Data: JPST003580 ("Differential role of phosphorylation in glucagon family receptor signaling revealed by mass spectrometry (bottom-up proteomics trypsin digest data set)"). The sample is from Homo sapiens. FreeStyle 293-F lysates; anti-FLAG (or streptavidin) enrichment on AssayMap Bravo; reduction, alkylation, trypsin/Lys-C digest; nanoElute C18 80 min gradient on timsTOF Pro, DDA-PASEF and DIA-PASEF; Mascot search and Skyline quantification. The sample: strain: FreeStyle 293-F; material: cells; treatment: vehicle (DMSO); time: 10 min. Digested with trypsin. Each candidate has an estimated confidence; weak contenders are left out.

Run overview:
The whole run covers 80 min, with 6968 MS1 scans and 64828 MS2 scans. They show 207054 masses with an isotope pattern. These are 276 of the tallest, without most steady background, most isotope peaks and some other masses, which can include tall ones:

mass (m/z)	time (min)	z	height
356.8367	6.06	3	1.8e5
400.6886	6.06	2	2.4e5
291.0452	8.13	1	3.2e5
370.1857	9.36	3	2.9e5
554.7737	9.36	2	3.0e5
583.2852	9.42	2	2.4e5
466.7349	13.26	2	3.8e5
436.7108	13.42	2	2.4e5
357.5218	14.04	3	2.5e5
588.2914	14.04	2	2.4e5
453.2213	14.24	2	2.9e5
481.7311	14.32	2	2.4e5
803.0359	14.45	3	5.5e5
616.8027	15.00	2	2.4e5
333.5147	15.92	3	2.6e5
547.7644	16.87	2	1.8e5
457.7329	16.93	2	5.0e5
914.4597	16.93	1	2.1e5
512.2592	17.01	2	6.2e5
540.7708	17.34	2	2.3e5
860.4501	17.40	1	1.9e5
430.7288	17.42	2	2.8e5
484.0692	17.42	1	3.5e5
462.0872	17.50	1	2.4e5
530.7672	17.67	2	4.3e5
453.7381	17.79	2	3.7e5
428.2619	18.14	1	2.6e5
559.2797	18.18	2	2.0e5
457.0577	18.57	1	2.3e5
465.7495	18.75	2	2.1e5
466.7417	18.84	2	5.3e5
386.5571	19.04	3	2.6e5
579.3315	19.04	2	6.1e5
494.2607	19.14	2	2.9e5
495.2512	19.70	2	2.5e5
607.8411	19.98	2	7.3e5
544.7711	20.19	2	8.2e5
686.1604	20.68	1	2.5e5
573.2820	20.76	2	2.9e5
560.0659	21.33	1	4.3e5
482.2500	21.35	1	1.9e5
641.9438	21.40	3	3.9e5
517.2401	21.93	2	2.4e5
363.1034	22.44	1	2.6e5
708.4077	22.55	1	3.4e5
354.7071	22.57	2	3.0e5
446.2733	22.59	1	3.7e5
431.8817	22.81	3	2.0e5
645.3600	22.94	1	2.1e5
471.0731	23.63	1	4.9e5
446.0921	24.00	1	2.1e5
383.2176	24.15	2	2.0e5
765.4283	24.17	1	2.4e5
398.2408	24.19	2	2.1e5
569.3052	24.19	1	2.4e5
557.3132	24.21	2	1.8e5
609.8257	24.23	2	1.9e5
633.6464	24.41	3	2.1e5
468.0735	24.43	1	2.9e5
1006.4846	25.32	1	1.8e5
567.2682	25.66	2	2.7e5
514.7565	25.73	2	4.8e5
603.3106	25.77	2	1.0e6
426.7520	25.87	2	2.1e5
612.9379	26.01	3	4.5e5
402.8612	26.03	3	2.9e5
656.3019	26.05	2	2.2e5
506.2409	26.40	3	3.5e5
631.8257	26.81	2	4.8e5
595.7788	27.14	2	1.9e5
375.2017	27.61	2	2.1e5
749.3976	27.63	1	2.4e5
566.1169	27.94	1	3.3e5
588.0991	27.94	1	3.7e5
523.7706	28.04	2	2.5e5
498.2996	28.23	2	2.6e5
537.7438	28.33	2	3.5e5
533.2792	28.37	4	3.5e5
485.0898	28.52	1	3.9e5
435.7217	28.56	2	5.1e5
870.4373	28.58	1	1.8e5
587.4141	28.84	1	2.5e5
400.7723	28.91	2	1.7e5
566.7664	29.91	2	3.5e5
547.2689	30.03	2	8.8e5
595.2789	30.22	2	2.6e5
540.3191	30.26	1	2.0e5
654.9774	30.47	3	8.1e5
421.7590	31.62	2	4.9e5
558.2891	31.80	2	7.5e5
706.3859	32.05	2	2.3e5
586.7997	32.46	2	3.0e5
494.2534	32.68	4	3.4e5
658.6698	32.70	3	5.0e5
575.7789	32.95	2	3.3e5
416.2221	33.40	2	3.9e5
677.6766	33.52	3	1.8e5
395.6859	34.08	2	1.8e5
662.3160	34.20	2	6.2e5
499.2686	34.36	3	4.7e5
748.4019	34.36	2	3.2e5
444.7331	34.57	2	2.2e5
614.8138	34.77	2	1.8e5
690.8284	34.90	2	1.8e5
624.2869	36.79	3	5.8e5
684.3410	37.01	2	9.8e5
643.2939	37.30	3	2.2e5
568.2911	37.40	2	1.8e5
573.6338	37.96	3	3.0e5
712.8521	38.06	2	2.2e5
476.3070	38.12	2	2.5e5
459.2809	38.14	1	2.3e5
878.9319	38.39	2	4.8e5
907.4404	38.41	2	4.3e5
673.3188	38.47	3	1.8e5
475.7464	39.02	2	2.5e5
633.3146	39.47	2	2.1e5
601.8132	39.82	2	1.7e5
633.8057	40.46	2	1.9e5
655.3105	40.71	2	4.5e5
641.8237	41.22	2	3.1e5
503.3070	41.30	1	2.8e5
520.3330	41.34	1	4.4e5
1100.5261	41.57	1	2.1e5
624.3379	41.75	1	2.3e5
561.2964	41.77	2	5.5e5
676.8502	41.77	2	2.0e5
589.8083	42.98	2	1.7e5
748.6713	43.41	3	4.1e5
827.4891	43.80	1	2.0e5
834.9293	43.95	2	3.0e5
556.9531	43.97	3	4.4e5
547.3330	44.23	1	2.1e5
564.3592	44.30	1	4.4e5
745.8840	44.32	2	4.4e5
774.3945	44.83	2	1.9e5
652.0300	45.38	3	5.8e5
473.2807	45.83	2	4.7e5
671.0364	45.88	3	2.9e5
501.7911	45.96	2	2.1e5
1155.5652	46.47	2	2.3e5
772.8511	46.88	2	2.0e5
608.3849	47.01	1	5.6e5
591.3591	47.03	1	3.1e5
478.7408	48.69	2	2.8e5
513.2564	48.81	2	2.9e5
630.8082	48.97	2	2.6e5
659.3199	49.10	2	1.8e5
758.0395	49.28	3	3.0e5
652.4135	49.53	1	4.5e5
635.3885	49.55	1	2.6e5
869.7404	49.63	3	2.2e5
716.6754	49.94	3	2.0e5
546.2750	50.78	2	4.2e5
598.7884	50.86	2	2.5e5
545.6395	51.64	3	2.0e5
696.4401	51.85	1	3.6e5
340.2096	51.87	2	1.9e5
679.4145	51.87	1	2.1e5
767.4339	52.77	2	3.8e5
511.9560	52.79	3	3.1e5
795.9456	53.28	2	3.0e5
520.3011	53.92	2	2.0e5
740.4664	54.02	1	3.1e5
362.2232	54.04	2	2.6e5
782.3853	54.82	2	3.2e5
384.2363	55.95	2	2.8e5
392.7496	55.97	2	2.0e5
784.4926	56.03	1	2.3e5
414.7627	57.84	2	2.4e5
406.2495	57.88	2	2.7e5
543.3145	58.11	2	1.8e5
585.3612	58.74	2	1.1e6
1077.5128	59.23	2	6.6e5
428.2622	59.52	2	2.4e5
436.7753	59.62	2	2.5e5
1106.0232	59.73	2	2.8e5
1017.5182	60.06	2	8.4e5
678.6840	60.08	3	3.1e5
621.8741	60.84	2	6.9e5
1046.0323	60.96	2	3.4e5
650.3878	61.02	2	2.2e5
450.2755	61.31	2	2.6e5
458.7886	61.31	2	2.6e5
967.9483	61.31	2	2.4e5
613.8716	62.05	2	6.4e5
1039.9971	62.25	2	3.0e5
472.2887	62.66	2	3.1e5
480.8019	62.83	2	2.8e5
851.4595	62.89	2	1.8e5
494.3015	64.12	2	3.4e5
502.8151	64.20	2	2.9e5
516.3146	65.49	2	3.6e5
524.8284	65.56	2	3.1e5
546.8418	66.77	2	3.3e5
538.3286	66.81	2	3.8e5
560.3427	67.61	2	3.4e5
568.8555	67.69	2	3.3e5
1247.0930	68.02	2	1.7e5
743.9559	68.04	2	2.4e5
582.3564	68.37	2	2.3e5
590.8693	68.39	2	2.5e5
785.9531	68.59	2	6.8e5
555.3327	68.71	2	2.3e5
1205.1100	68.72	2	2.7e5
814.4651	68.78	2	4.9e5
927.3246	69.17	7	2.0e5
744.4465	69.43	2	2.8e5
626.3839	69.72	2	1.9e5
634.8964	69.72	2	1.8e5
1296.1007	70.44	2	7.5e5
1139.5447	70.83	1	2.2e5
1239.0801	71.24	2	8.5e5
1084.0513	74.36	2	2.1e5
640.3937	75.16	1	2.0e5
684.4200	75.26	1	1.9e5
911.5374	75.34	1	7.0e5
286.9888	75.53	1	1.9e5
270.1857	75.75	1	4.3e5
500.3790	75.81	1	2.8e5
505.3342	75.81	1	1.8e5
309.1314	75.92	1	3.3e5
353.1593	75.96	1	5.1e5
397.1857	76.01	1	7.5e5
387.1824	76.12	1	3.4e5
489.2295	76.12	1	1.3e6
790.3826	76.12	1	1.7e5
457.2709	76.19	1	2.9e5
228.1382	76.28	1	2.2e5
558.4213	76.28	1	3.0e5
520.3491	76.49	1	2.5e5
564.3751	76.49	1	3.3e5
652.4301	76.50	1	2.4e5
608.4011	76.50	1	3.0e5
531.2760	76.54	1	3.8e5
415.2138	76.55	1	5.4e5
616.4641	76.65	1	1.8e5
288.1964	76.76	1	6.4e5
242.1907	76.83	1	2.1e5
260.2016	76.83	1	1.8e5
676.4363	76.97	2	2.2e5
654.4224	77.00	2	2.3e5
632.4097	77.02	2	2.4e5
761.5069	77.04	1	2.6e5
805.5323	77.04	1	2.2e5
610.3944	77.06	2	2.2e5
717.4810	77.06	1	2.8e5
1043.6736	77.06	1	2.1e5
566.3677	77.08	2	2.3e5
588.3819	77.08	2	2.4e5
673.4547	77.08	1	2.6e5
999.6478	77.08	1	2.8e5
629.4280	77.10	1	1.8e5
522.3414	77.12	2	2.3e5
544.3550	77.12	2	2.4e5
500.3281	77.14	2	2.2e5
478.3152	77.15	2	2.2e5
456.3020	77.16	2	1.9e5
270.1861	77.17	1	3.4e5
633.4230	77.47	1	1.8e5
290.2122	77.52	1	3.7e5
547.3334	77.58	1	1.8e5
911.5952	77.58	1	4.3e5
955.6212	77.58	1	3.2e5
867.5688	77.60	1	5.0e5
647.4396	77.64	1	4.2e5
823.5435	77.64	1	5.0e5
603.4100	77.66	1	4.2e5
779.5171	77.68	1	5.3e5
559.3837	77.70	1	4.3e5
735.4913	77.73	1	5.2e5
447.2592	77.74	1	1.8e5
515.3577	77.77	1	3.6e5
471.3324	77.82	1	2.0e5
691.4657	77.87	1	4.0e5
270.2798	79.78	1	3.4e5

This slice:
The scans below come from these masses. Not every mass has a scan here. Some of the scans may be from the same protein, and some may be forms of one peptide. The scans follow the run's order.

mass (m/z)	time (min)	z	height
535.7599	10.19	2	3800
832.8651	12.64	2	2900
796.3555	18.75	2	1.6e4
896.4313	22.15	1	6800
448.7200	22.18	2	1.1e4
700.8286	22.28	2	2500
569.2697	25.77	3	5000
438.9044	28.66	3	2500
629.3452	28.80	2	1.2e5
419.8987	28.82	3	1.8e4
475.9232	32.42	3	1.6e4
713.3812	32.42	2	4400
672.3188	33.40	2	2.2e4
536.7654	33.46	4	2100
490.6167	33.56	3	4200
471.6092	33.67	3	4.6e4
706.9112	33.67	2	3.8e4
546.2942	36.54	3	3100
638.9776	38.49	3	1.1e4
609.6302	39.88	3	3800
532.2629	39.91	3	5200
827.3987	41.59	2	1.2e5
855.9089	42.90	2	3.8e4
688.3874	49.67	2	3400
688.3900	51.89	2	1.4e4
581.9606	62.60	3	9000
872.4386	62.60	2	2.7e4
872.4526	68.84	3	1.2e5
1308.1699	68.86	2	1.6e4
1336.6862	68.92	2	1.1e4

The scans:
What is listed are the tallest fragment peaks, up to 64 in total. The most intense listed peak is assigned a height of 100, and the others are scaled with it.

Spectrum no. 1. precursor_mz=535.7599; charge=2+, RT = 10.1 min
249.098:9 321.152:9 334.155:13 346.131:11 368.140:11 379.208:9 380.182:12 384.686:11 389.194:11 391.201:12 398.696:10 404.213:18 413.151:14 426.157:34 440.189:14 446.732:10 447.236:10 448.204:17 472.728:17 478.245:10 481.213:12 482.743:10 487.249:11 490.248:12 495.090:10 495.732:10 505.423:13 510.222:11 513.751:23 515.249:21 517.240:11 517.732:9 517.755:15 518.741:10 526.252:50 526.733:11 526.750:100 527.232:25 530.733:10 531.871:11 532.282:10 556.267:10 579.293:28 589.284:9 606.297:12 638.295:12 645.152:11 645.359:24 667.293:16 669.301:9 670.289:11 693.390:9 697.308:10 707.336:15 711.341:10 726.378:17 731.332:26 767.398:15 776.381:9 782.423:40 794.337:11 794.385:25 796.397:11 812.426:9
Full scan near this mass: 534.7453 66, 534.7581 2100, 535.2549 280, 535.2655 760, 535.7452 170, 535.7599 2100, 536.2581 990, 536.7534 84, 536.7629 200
Fragment matches:
mz,ion
404.213,y3
532.282,y4
645.359,y5
782.423,y6
426.157,b3
667.293,b5
334.155,b5 2+
515.249,y4-NH3
446.732,y7-H2O 2+
447.236,y7-NH3 2+
526.750,precursor-H2O 2+
527.232,precursor-NH3 2+
379.208,QHL internal
Candidate: C[+57.0215]QHLQAE[+57.0215]K (prob. 0.30)

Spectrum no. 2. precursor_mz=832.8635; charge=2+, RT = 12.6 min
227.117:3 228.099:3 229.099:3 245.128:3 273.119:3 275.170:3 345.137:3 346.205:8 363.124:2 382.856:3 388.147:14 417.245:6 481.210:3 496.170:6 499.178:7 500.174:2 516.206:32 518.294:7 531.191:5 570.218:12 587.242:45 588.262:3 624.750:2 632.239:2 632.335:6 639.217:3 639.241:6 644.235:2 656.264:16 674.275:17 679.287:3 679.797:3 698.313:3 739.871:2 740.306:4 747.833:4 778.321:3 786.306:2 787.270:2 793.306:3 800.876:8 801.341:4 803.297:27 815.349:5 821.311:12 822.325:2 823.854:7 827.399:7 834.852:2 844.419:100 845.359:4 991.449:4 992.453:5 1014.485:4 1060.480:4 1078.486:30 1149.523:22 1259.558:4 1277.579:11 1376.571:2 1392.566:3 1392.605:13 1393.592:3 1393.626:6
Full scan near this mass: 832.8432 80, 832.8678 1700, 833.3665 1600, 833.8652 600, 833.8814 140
Fragment matches:
mz,ion
275.170,y2
346.205,y3
417.245,y4
518.294,y5
632.335,y6
844.419,y8
991.449,y9
1078.486,y10
1149.523,y11
1277.579,y12
1392.605,y13
273.119,b2
388.147,b3
516.206,b4
587.242,b5
674.275,b6
821.311,b7
827.399,y8-NH3
1014.485,y10-CH4SO
1060.480,y10-H2O
1259.558,y12-H2O
499.178,b4-NH3
570.218,b5-NH3
656.264,b6-H2O
803.297,b7-H2O
245.128,a2
823.854,precursor-H2O 2+
Candidate: [+57.0215]-NTDQASM[+15.9949]PDNTAAQK (prob. 0.75)

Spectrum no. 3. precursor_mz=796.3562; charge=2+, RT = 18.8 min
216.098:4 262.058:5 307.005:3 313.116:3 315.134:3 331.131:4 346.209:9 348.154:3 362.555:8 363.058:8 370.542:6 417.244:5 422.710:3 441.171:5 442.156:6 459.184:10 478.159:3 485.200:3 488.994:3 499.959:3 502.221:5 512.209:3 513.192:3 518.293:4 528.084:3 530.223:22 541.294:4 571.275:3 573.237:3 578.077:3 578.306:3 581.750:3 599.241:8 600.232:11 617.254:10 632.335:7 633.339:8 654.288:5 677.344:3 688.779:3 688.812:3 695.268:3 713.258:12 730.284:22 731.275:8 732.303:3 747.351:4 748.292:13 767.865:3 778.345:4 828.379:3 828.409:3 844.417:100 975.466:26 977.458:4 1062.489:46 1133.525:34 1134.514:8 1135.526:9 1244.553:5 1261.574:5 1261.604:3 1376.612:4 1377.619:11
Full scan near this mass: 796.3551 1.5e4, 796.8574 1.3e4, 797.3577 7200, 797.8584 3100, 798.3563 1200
Fragment matches:
mz,ion
346.209,y3
417.244,y4
518.293,y5
632.335,y6
844.417,y8
422.710,y8 2+
975.466,y9
1062.489,y10
1133.525,y11
1261.574,y12
1376.612,y13
688.812,y13 2+
216.098,b2
459.184,b4
530.223,b5
617.254,b6
748.292,b7
1244.553,y12-NH3
313.116,b3-H2O
441.171,b4-H2O
442.156,b4-NH3
512.209,b5-H2O
513.192,b5-NH3
599.241,b6-H2O
600.232,b6-NH3
730.284,b7-H2O
731.275,b7-NH3
Candidate: NTDQASMPDNTAAQK (prob. 0.99)

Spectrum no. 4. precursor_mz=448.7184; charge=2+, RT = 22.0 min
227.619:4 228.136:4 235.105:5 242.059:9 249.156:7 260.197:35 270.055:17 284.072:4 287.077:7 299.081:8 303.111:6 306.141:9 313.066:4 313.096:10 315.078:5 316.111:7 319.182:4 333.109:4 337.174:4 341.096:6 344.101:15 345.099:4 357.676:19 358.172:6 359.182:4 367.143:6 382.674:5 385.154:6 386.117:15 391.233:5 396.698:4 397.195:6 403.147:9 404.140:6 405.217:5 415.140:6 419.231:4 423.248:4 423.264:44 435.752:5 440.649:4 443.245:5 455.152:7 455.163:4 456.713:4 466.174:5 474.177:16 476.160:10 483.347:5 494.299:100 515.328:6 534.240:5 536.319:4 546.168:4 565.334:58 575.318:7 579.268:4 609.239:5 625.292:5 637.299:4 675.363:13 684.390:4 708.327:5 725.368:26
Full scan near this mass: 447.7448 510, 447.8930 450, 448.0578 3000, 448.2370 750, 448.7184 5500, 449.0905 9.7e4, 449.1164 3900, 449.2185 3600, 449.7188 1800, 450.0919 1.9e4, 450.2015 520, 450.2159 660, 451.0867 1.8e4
Fragment matches:
mz,ion
260.197,y2
423.264,y3
494.299,y4
565.334,y5
725.368,y6
403.147,b3
474.177,b4
708.327,y6-NH3
315.078,b2-NH3
386.117,b3-NH3
303.111,C[+57.0215]AA internal
419.231,AAYL internal
466.174,C[+57.0215]AAY internal
Candidate: [+57.0215]-NC[+57.0215]AAYLK (prob. 0.90)

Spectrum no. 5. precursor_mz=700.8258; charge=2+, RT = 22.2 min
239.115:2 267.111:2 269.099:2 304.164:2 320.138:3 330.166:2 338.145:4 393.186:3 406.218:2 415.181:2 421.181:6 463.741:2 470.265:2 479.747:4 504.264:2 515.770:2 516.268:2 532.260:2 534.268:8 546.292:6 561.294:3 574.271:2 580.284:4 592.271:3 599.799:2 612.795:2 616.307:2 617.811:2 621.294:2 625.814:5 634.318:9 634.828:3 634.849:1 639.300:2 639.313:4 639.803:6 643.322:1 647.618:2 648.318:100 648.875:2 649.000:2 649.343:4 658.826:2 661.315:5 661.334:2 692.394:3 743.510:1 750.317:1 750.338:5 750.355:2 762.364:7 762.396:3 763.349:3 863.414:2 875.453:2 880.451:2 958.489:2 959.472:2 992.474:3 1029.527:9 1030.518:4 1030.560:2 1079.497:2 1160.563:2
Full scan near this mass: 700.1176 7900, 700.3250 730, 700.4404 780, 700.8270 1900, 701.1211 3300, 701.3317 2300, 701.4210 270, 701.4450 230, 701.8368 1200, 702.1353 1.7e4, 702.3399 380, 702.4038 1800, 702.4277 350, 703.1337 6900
Fragment matches:
mz,ion
304.164,y2
546.292,y4
661.315,y5
762.364,y6
875.453,y7
532.260,y8 2+
267.111,b2
338.145,b3
639.300,b5
320.138,b3-H2O
621.294,b5-H2O
1079.497,b9-H2O
239.115,a2
Candidate: HEAM[+57.0215]ITDLEER (prob. 0.40)

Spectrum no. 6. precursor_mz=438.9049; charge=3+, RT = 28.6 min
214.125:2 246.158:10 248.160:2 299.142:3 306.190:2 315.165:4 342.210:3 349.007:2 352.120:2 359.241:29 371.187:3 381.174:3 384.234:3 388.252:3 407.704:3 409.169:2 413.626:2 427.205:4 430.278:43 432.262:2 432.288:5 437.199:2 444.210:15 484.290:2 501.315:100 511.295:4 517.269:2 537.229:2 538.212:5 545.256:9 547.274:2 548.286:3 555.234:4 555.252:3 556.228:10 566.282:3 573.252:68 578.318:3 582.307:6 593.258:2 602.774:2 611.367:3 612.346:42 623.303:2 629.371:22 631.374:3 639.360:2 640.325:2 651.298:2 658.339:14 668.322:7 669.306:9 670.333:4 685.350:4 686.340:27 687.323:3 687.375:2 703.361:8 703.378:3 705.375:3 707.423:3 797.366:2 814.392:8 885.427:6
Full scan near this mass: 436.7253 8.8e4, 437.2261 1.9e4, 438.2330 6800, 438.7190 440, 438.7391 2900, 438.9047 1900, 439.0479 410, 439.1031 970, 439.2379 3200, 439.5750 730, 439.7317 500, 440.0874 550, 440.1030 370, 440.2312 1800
Fragment matches:
mz,ion
246.158,y2
359.241,y3
430.278,y4
501.315,y5
629.371,y6
315.165,b2
444.210,b3
573.252,b4
686.340,b5
814.392,b6
407.704,b6 2+
885.427,b7
342.210,y3-NH3
484.290,y5-NH3
612.346,y6-NH3
555.234,b4-H2O
556.228,b4-NH3
668.322,b5-H2O
669.306,b5-NH3
797.366,b6-NH3
545.256,a4
658.339,a5
Candidate: [+57.0215]-KEEELQAALAR (prob. 0.70)

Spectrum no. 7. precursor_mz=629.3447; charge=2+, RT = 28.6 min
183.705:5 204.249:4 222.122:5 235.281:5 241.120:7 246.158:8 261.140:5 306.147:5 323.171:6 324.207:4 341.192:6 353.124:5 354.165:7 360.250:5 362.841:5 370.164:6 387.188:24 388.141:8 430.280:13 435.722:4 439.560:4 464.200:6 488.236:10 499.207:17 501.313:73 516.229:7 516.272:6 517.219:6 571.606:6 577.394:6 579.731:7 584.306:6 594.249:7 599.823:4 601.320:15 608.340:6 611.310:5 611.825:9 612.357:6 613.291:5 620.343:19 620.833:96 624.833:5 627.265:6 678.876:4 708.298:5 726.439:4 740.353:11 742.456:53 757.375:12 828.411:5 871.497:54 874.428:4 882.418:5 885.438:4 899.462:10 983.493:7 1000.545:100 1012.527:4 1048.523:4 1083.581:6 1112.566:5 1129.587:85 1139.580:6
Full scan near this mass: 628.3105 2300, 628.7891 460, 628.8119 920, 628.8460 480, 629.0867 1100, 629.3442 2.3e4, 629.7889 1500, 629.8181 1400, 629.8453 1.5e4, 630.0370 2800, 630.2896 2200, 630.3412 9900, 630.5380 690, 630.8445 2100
Fragment matches:
mz,ion
246.158,y2
430.280,y4
501.313,y5
742.456,y7
871.497,y8
1000.545,y9
1129.587,y10
387.188,b3
516.229,b4
757.375,b6
828.411,b7
899.462,b8
1012.527,b9
1083.581,b10
612.357,y6-NH3
1112.566,y10-NH3
241.120,b2-NH3
370.164,b3-NH3
499.207,b4-NH3
611.310,b5-H2O
740.353,b6-NH3
882.418,b8-NH3
488.236,a4
620.343,precursor-H2O 2+
620.833,precursor-NH3 2+
Candidate: KEEELQAALAR (prob. 0.99)

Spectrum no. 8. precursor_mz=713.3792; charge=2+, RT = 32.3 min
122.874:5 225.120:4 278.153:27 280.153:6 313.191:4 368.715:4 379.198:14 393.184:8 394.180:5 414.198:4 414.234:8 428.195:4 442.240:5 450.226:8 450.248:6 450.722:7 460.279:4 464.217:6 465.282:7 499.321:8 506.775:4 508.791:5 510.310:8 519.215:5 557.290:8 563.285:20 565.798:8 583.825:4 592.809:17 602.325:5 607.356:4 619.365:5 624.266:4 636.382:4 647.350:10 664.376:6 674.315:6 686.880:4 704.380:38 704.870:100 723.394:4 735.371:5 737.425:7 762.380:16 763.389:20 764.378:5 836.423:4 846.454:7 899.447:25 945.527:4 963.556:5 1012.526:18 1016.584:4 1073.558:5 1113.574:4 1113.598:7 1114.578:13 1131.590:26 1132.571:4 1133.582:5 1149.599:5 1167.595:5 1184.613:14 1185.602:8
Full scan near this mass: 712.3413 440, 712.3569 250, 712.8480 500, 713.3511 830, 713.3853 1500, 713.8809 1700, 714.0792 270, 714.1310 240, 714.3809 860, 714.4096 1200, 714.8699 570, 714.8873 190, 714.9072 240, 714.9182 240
Fragment matches:
mz,ion
278.153,y2
393.184,y3
464.217,y4
563.285,y5
762.380,y7
899.447,y8
450.226,y8 2+
1012.526,y9
506.775,y9 2+
1113.574,y10
557.290,y10 2+
1184.613,y11
592.809,y11 2+
313.191,b3
414.234,b4
664.376,b6
674.315,y6-NH3
1167.595,y11-NH3
225.120,b2-NH3
647.350,b6-NH3
846.454,b8-NH3
945.527,b9-NH3
1131.590,b11-NH3
565.798,b11-H2O 2+
636.382,a6
704.380,precursor-H2O 2+
704.870,precursor-NH3 2+
414.198,QVAD internal
450.248,LHAQ internal
Candidate: QIATLHAQVADMK (prob. 0.99)

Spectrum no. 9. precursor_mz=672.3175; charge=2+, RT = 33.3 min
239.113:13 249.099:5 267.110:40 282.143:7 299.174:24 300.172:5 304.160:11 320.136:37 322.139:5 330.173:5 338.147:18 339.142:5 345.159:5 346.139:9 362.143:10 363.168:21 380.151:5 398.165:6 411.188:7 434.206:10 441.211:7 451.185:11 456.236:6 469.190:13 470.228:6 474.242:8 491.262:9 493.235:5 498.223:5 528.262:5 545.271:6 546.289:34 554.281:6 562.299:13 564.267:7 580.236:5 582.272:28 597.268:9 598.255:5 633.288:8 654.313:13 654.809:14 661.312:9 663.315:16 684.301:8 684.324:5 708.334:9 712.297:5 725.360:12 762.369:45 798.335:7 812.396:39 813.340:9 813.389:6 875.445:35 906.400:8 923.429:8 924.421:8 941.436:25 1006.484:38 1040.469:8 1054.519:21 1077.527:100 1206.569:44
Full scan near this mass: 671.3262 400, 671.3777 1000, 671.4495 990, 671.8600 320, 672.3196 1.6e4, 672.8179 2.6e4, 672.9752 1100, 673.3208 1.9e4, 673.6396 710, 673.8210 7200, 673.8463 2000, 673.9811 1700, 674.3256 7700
Fragment matches:
mz,ion
304.160,y2
546.289,y4
661.312,y5
762.369,y6
875.445,y7
1006.484,y8
1077.527,y9
1206.569,y10
267.110,b2
338.147,b3
469.190,b4
582.272,b5
798.335,b7
1040.469,b9
249.099,b2-H2O
320.136,b3-H2O
564.267,b5-H2O
239.113,a2
663.315,precursor-H2O 2+
Candidate: HEAMITDLEER (prob. 0.99)

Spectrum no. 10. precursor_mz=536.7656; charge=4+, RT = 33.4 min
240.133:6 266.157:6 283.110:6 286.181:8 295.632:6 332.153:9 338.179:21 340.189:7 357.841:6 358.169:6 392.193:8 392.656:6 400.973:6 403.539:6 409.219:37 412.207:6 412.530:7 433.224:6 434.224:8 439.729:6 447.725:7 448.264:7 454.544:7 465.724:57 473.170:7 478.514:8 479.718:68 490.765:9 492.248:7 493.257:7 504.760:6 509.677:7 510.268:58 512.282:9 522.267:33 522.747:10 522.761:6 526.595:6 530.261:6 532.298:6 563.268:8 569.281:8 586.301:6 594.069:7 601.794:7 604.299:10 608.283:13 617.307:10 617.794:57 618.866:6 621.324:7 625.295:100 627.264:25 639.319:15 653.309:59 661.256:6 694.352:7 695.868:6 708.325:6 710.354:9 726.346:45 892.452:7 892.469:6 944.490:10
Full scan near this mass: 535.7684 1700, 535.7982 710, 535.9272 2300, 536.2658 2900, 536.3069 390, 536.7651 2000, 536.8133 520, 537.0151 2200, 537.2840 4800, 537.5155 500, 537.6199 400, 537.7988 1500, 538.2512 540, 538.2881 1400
Fragment matches:
mz,ion
338.179,y2
409.219,y3
510.268,y4
625.295,y5
726.346,y6
627.264,b4
479.718,b7 2+
357.841,b8 3+
617.794,b9 2+
653.309,b10 2+
392.193,y3-NH3
492.248,y4-H2O
708.325,y6-H2O
892.452,y8-H2O
563.268,b4-CH4SO
Candidate: RH[+57.0215]EM[+15.9949]PPHIYAITDTAYR (prob. 0.30) / [+57.0215]-RHEM[+15.9949]PPHIYAITDTAYR (prob. 0.30) / RHE[+57.0215]M[+15.9949]PPHIYAITDTAYR (prob. 0.10)
The fragments leave the site open.

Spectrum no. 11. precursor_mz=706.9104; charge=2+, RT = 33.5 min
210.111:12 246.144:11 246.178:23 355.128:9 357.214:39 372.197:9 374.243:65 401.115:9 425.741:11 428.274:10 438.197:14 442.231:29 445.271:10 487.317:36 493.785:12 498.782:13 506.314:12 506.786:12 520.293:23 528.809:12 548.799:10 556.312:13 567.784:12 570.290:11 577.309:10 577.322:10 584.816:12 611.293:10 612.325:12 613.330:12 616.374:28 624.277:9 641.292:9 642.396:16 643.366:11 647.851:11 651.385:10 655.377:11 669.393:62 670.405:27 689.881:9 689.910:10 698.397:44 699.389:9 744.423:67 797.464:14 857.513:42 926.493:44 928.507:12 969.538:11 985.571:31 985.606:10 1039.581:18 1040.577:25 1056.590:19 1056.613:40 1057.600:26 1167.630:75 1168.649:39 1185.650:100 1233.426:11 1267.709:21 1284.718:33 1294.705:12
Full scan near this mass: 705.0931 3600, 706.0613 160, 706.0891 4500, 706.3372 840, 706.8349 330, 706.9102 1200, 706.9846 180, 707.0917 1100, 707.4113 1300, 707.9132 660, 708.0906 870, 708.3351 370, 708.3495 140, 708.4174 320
Fragment matches:
mz,ion
246.178,y2
374.243,y3
487.317,y4
616.374,y5
744.423,y6
857.513,y7
985.571,y8
1056.613,y9
528.809,y9 2+
1185.650,y10
1284.718,y11
357.214,b3
556.312,b5
669.393,b6
797.464,b7
926.493,b8
1039.581,b9
520.293,b9 2+
1167.630,b10
584.816,y10-NH3 2+
1267.709,y11-NH3
651.385,b6-H2O
698.397,precursor-NH3 2+
442.231,EAQL internal
Candidate: KVEAQLQELQVK (prob. 0.99)

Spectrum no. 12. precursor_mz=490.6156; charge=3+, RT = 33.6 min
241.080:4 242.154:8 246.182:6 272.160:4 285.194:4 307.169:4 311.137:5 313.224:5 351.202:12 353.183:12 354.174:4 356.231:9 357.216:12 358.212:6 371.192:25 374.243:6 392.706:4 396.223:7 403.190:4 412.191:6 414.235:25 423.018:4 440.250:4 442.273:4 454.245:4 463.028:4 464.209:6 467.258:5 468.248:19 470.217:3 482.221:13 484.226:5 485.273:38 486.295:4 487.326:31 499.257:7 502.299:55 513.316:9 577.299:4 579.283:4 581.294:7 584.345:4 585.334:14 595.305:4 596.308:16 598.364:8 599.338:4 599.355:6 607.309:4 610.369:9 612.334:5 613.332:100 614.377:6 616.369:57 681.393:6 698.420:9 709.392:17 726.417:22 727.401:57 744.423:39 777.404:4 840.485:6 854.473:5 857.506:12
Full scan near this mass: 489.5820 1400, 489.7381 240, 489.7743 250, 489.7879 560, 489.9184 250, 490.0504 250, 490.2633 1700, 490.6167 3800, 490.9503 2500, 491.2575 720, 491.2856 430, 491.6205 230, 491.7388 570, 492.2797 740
Against scan 11, this peptide measures about 57.02 Da heavier. The peaks in common include that scan's y2, y3, y4, y5, y6 and y7. Shifted by that mass: scan 11's b3 to 414.235, b5 to 613.332, b6 to 726.417, b7 to 854.473.
Fragment matches:
mz,ion
246.182,y2
374.243,y3
487.326,y4
616.369,y5
744.423,y6
857.506,y7
285.194,b2
414.235,b3
485.273,b4
613.332,b5
307.169,b5 2+
726.417,b6
854.473,b7
356.231,y3-H2O
357.216,y3-NH3
598.364,y5-H2O
599.338,y5-NH3
727.401,y6-NH3
840.485,y7-NH3
396.223,b3-H2O
467.258,b4-H2O
468.248,b4-NH3
596.308,b5-NH3
709.392,b6-NH3
585.334,a5
698.420,a6
353.183,LQE-H2O internal
371.192,LQE internal
499.257,QLQE internal
Candidate: [+57.0215]-KVEAQLQELQVK (prob. 0.75)

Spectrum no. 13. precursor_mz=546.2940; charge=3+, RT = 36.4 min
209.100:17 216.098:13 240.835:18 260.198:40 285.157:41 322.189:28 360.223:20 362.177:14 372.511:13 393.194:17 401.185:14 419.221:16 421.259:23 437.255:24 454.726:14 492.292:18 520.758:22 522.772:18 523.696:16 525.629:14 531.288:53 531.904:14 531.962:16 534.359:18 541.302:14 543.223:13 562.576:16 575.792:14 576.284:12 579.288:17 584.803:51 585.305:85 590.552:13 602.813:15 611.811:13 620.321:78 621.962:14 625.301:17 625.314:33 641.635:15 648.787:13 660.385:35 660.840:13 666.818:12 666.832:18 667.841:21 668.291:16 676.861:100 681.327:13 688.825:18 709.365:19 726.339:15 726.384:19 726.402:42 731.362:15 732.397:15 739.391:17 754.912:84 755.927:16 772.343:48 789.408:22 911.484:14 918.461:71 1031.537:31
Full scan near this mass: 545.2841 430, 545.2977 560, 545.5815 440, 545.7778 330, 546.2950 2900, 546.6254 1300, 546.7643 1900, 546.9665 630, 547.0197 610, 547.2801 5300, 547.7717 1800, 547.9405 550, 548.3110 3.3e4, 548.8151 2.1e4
Fragment matches:
mz,ion
260.198,y2
789.408,y6
918.461,y7
1031.537,y8
584.803,y9 2+
620.321,y10 2+
676.861,y11 2+
726.402,y12 2+
754.912,y13 2+
285.157,b3
575.792,y9-H2O 2+
576.284,y9-NH3 2+
611.811,y10-NH3 2+
322.189,LAH internal
421.259,VLAH internal
Candidate: [+57.0215]-AGVLAHLEEERDLK (prob. 0.85)

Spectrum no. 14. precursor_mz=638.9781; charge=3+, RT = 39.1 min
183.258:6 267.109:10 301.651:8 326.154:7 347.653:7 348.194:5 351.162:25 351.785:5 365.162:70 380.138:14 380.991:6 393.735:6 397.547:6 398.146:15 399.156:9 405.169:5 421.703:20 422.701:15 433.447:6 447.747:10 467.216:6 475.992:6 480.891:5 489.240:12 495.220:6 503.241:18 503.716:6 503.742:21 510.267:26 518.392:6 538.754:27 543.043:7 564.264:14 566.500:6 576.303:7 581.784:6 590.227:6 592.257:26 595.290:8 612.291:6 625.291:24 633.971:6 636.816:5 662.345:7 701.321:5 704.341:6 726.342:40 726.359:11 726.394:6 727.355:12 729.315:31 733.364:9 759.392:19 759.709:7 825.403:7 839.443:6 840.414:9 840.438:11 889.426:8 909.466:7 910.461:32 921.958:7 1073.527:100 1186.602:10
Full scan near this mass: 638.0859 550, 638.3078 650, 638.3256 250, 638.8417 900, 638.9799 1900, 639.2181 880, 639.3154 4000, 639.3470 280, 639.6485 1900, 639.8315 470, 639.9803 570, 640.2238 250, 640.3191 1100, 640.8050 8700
Fragment matches:
mz,ion
510.267,y4
625.291,y5
726.342,y6
910.461,y8
1073.527,y9
1186.602,y10
662.345,y11 2+
759.392,y13 2+
889.426,y15 2+
267.109,b2
398.146,b3
592.257,b5
729.315,b6
365.162,b6 2+
421.703,b7 2+
503.241,b8 2+
538.754,b9 2+
595.290,b10 2+
380.138,b3-H2O
636.816,b11-H2O 2+
564.264,a5
701.321,a6
326.154,MPP internal
348.194,IYA internal
503.742,b8 2+ isotope
Candidate: HEMPPHIYAITDTAYR (prob. 0.99)

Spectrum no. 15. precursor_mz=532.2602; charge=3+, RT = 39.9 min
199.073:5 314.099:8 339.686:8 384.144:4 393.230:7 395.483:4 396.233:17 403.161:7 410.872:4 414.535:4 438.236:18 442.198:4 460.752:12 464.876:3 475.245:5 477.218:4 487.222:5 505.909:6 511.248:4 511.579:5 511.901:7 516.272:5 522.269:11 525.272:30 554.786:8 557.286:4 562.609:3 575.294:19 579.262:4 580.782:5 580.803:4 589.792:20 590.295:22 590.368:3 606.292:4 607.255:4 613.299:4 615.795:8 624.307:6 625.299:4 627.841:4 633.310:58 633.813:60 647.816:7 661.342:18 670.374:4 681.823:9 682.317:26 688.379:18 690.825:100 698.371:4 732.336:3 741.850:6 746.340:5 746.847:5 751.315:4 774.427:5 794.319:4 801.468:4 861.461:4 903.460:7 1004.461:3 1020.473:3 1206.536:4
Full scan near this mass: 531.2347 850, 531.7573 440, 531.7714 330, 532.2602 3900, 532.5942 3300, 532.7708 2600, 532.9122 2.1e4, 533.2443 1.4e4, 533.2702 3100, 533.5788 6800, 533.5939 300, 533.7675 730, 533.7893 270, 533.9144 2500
Fragment matches:
mz,ion
438.236,y4
575.294,y5
688.379,y6
801.468,y7
554.786,y9 2+
647.816,y11 2+
487.222,b4
794.319,b6
1020.473,b8
Candidate: [+57.0215]-DKADFC[+57.0215]IIHYAGK (prob. 0.30) / D[+57.0215]KADFC[+57.0215]IIHYAGK (prob. 0.05)
The fragments leave the site open.

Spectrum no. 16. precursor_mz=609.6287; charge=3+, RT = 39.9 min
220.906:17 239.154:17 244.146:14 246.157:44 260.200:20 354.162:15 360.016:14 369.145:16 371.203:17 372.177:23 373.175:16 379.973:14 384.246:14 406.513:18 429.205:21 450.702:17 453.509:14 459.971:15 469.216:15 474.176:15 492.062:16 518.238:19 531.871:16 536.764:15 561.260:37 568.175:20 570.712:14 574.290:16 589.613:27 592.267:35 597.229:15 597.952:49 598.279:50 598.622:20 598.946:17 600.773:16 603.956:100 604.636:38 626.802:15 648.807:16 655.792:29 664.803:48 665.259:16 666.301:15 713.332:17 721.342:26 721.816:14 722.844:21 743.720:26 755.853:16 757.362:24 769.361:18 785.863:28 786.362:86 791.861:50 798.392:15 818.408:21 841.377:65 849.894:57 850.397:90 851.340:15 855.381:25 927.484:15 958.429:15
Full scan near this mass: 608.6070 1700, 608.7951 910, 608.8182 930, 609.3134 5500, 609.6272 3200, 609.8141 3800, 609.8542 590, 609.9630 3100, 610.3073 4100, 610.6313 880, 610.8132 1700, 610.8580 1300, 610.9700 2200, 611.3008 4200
Fragment matches:
mz,ion
246.157,y2
450.702,y7 2+
664.803,y10 2+
721.342,y11 2+
785.863,y12 2+
849.894,y13 2+
927.484,b7
655.792,y10-H2O 2+
841.377,y13-NH3 2+
239.154,b2-H2O
603.956,precursor-NH3 3+
372.177,ELE internal
850.397,y13 2+ isotope
Candidate: KQELEE[+57.0215]IC[+57.0215]HDLEAR (prob. 0.10) / KQELE[+57.0215]EIC[+57.0215]HDLEAR (prob. 0.10) / KQELEEIC[+57.0215]H[+57.0215]DLEAR (prob. 0.10)
The fragments leave the site open.

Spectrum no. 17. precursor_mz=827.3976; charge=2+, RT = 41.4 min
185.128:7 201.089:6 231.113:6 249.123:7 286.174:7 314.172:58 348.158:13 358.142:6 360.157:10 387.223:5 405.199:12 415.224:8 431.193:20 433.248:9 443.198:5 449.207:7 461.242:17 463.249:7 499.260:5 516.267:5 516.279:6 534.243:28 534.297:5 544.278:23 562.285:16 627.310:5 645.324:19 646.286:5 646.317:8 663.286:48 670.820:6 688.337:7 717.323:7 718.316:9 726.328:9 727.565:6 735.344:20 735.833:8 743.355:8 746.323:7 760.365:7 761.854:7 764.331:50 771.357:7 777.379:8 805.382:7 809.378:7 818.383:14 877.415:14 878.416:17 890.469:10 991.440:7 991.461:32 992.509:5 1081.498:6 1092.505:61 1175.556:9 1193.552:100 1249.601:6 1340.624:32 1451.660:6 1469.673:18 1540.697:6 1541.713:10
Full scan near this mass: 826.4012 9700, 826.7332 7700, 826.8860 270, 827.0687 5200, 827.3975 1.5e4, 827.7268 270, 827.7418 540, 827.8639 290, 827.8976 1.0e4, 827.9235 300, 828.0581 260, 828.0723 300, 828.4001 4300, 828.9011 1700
Fragment matches:
mz,ion
405.199,y3
534.243,y4
663.286,y5
764.331,y6
877.415,y7
991.461,y8
1092.505,y9
1193.552,y10
1340.624,y11
670.820,y11 2+
1469.673,y12
735.344,y12 2+
1540.697,y13
185.128,b2
314.172,b3
461.242,b4
562.285,b5
777.379,b7
890.469,b8
1249.601,b11
746.323,y6-H2O
1175.556,y10-H2O
1451.660,y12-H2O
726.328,y12-H2O 2+
761.854,y13-H2O 2+
544.278,b5-H2O
645.324,b6-H2O
760.365,b7-NH3
286.174,a3
433.248,a4
534.297,a5
818.383,precursor-H2O 2+
201.089,AE internal
231.113,FT-H2O internal
249.123,FT internal
348.158,AEF internal
449.207,AEFT internal
1541.713,y13 isotope
Candidate: IAEFTTNLTEEEEK (prob. 0.99)

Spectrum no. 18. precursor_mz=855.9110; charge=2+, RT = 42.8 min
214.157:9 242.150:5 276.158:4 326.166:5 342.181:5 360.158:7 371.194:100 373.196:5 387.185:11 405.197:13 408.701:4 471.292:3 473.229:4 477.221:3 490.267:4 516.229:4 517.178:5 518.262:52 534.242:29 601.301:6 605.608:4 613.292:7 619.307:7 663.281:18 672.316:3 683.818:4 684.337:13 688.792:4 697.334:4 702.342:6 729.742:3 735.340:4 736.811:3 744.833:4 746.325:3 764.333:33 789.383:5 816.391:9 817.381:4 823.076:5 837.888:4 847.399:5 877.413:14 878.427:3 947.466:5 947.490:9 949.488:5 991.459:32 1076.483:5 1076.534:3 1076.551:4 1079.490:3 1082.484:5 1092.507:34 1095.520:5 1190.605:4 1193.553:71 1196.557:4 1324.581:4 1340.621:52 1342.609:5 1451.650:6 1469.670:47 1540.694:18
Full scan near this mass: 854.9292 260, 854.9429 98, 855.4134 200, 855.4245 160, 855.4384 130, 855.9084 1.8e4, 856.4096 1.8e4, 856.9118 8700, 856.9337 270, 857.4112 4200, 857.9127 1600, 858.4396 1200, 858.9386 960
Against scan 17, the neutral mass is about 57.03 Da heavier. Recurring here: scan 17's y7, y8, y9, y10, y11, y12, y12 2+ and y13. Moved by the same mass: scan 17's b2 to 242.150, b3 to 371.194, b4 to 518.262, b5 to 619.307, b8 to 947.490.
Fragment matches:
mz,ion
276.158,y2
405.197,y3
534.242,y4
663.281,y5
764.333,y6
877.413,y7
991.459,y8
1092.507,y9
1193.553,y10
1340.621,y11
1469.670,y12
735.340,y12 2+
1540.694,y13
242.150,b2
371.194,b3
518.262,b4
619.307,b5
947.490,b8
387.185,y3-H2O
516.229,y4-H2O
746.325,y6-H2O
1451.650,y12-H2O
601.301,b5-H2O
702.342,b6-H2O
816.391,b7-H2O
817.381,b7-NH3
214.157,a2
490.267,a4
847.399,precursor-NH3 2+
517.178,EEEE internal
Candidate: [+57.0215]-IAEFTTNLTEEEEK (prob. 0.85)

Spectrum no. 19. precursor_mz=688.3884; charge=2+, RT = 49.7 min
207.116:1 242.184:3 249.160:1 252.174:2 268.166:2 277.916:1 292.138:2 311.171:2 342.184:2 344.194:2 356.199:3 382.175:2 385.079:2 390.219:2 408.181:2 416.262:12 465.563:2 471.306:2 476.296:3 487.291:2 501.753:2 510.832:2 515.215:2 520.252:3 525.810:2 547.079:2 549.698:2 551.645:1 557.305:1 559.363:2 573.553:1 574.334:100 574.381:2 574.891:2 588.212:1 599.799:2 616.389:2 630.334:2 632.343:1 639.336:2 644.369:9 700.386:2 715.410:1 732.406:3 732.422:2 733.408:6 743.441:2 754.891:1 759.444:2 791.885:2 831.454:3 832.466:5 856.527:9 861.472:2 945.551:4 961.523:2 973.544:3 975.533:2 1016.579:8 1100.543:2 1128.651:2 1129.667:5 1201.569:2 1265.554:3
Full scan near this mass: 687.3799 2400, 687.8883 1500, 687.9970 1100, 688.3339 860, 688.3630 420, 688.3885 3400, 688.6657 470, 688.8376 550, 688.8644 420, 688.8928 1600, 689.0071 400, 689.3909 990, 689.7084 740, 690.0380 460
Fragment matches: no assignments
Candidate: unassigned

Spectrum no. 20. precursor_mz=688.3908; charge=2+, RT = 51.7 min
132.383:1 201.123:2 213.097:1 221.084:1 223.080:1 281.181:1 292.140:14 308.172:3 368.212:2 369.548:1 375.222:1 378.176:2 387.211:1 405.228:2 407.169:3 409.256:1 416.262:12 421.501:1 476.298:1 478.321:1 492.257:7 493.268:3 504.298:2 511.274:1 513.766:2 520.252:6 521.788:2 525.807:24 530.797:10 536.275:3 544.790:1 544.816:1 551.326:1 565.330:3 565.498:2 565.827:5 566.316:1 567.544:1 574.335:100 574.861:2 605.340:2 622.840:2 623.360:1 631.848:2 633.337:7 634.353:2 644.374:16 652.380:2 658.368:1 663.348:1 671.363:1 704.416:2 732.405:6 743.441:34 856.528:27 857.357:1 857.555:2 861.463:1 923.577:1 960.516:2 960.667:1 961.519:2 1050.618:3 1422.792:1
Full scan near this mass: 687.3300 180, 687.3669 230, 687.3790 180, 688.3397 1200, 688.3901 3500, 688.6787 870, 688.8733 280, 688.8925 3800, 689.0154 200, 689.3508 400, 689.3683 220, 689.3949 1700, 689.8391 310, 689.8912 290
Fragment matches:
mz,ion
416.262,y3
644.374,y5
743.441,y6
856.528,y7
525.807,y8 2+
574.335,y9 2+
631.848,y10 2+
520.252,b4
633.337,b5
732.405,b6
960.516,b8
544.790,b9 2+
565.330,y9-H2O 2+
622.840,y10-H2O 2+
536.275,b9-NH3 2+
201.123,a2
492.257,a4
605.340,a5
292.140,PH[+57.0215] internal
308.172,H[+57.0215]L internal
405.228,PH[+57.0215]L internal
407.169,DPH[+57.0215] internal
961.519,b8 isotope
Candidate: LDPH[+57.0215]LVLDQLR (prob. 0.90)

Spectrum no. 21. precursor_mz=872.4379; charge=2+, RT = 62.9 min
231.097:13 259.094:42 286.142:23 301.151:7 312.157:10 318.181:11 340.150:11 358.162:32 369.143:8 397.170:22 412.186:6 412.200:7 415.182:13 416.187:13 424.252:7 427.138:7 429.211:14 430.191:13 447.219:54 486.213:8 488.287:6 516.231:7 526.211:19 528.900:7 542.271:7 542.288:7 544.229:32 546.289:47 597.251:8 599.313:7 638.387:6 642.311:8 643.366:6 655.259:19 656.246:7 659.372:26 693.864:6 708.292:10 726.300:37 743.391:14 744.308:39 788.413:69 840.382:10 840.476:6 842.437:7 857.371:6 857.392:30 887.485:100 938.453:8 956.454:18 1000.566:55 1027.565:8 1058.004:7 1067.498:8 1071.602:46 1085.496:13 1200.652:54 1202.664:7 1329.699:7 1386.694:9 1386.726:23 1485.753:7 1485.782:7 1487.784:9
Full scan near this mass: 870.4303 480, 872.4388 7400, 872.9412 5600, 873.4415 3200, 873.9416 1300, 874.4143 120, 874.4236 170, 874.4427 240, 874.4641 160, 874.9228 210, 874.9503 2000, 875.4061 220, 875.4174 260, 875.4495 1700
Fragment matches:
mz,ion
318.181,y3
447.219,y4
546.289,y5
659.372,y6
788.413,y7
887.485,y8
1000.566,y9
1071.602,y10
1200.652,y11
1329.699,y12
1386.726,y13
693.864,y13 2+
1485.782,y14
743.391,y14 2+
259.094,b2
358.162,b3
415.182,b4
544.229,b5
744.308,b7
857.392,b8
956.454,b9
1085.496,b10
301.151,y3-NH3
429.211,y4-H2O
430.191,y4-NH3
340.150,b3-H2O
397.170,b4-H2O
526.211,b5-H2O
655.259,b6-H2O
726.300,b7-H2O
938.453,b9-H2O
1067.498,b10-H2O
231.097,a2
516.231,a5
286.142,EVG internal
Candidate: EEVGEEAIVELVENGK (prob. 0.99)

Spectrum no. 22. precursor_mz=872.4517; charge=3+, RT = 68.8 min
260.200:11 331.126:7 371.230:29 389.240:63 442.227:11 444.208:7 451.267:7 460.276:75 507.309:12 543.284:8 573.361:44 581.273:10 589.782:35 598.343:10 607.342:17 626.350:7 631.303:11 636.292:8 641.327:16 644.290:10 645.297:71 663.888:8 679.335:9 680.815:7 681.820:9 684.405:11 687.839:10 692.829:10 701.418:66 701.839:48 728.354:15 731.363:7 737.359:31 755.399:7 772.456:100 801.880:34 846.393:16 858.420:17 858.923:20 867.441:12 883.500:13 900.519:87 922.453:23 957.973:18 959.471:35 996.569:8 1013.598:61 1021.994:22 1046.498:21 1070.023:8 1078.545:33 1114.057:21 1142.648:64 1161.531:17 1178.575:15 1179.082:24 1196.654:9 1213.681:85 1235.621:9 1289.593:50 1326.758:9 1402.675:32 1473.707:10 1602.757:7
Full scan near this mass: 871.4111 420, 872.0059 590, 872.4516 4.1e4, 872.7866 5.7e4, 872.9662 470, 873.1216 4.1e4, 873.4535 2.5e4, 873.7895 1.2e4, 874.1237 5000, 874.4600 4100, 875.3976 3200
Fragment matches:
mz,ion
260.200,y2
389.240,y3
460.276,y4
573.361,y5
701.418,y6
772.456,y7
900.519,y8
1013.598,y9
507.309,y9 2+
1142.648,y10
1213.681,y11
607.342,y11 2+
1326.758,y12
663.888,y12 2+
371.230,b3
543.284,b5
731.363,b7
846.393,b8
959.471,b9
1046.498,b10
1161.531,b11
581.273,b11 2+
1289.593,b12
645.297,b12 2+
1402.675,b13
701.839,b13 2+
1473.707,b14
737.359,b14 2+
1602.757,b15
801.880,b15 2+
858.420,b16 2+
922.453,b17 2+
957.973,b18 2+
1021.994,b19 2+
1078.545,b20 2+
1114.057,b21 2+
1178.575,b22 2+
684.405,y6-NH3
883.500,y8-NH3
996.569,y9-NH3
1196.654,y11-NH3
598.343,y11-H2O 2+
1179.082,y22-NH3 2+
1235.621,y23-NH3 2+
636.292,b12-H2O 2+
692.829,b13-H2O 2+
728.354,b14-H2O 2+
1070.023,b20-NH3 2+
331.126,SDQ internal
444.208,LSDQ internal
858.923,b16 2+ isotope
Candidate: KLEGDSTDLSDQIAELQAQIAELK (prob. 0.99)

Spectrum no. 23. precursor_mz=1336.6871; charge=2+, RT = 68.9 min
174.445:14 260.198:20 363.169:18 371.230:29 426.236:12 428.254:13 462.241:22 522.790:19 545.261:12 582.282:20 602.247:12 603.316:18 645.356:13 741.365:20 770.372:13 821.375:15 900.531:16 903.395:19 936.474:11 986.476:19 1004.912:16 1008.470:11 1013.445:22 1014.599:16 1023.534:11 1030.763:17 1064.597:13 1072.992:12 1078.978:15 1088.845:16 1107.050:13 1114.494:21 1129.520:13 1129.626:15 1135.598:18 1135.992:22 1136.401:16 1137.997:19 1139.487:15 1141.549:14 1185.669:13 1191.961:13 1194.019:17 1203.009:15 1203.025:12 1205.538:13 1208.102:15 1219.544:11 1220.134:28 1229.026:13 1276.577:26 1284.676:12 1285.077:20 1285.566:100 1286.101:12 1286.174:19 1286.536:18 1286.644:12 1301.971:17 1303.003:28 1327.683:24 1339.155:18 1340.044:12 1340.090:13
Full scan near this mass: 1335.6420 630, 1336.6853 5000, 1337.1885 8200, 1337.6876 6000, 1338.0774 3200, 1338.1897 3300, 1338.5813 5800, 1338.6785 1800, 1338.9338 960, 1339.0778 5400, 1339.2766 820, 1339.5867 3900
Fragment matches: no assignments
Candidate: none found

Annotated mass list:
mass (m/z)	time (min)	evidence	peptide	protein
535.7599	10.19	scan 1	C[+57.0215]QHLQAE[+57.0215]K (only a guess)	MYH9, if the peptide is right
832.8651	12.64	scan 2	[+57.0215]-NTDQASM[+15.9949]PDNTAAQK (uncertain)	MYH9 (or a close relative), if the peptide is right
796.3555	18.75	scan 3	NTDQASMPDNTAAQK	MYH9 (or a close relative)
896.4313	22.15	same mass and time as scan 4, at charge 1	[+57.0215]-NC[+57.0215]AAYLK	MYH9 (or a close relative)
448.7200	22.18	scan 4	[+57.0215]-NC[+57.0215]AAYLK	MYH9 (or a close relative)
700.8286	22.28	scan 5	HEAM[+57.0215]ITDLEER (only a guess)	MYH9, if the peptide is right
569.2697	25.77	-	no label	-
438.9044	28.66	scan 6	[+57.0215]-KEEELQAALAR (uncertain)	MYH9 (or a close relative), if the peptide is right
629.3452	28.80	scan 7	KEEELQAALAR	MYH9 (or a close relative)
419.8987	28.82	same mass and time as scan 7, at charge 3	KEEELQAALAR	MYH9 (or a close relative)
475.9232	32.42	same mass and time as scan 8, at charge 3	QIATLHAQVADMK	MYH9
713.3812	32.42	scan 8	QIATLHAQVADMK	MYH9
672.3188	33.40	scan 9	HEAMITDLEER	MYH9
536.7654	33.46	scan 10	RH[+57.0215]EM[+15.9949]PPHIYAITDTAYR (only a guess)	MYH9, if the peptide is right
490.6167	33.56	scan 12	[+57.0215]-KVEAQLQELQVK (uncertain)	MYH9, if the peptide is right
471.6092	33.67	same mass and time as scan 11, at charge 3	KVEAQLQELQVK	MYH9
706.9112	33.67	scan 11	KVEAQLQELQVK	MYH9
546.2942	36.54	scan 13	[+57.0215]-AGVLAHLEEERDLK	MYH9 (or a close relative)
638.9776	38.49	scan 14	HEMPPHIYAITDTAYR	MYH9
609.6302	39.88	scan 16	KQELEE[+57.0215]IC[+57.0215]HDLEAR (only a guess)	MYH9, if the peptide is right
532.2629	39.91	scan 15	[+57.0215]-DKADFC[+57.0215]IIHYAGK (only a guess)	MYH9 (or a close relative), if the peptide is right
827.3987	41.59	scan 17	IAEFTTNLTEEEEK	MYH9
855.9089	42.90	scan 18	[+57.0215]-IAEFTTNLTEEEEK	MYH9
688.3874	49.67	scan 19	no label	-
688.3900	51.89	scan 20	LDPH[+57.0215]LVLDQLR	MYH9 (or a close relative)
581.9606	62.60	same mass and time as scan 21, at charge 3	EEVGEEAIVELVENGK	MYH9
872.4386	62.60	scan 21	EEVGEEAIVELVENGK	MYH9
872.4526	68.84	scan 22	KLEGDSTDLSDQIAELQAQIAELK	MYH9
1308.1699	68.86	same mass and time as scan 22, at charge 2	KLEGDSTDLSDQIAELQAQIAELK	MYH9
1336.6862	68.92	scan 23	no label	-

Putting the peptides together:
- Scans 3, 4, 7, 8, 9, 11, 13, 14, 17, 18, 20, 21 and 22: 12 peptides of Myosin-9 (MYH9, P35579). These scans cover residues 48-63, 144-159, 359-373, 683-693, 765-778, 815-821, 1001-1014, 1025-1035, 1052-1075, 1081-1091, 1249-1260 and 1358-1370 of its 1960 residues. 5 of the peptides could also come from a close relative. Scans 1, 2, 5, 6, 10, 12, 15 and 16 may belong here too.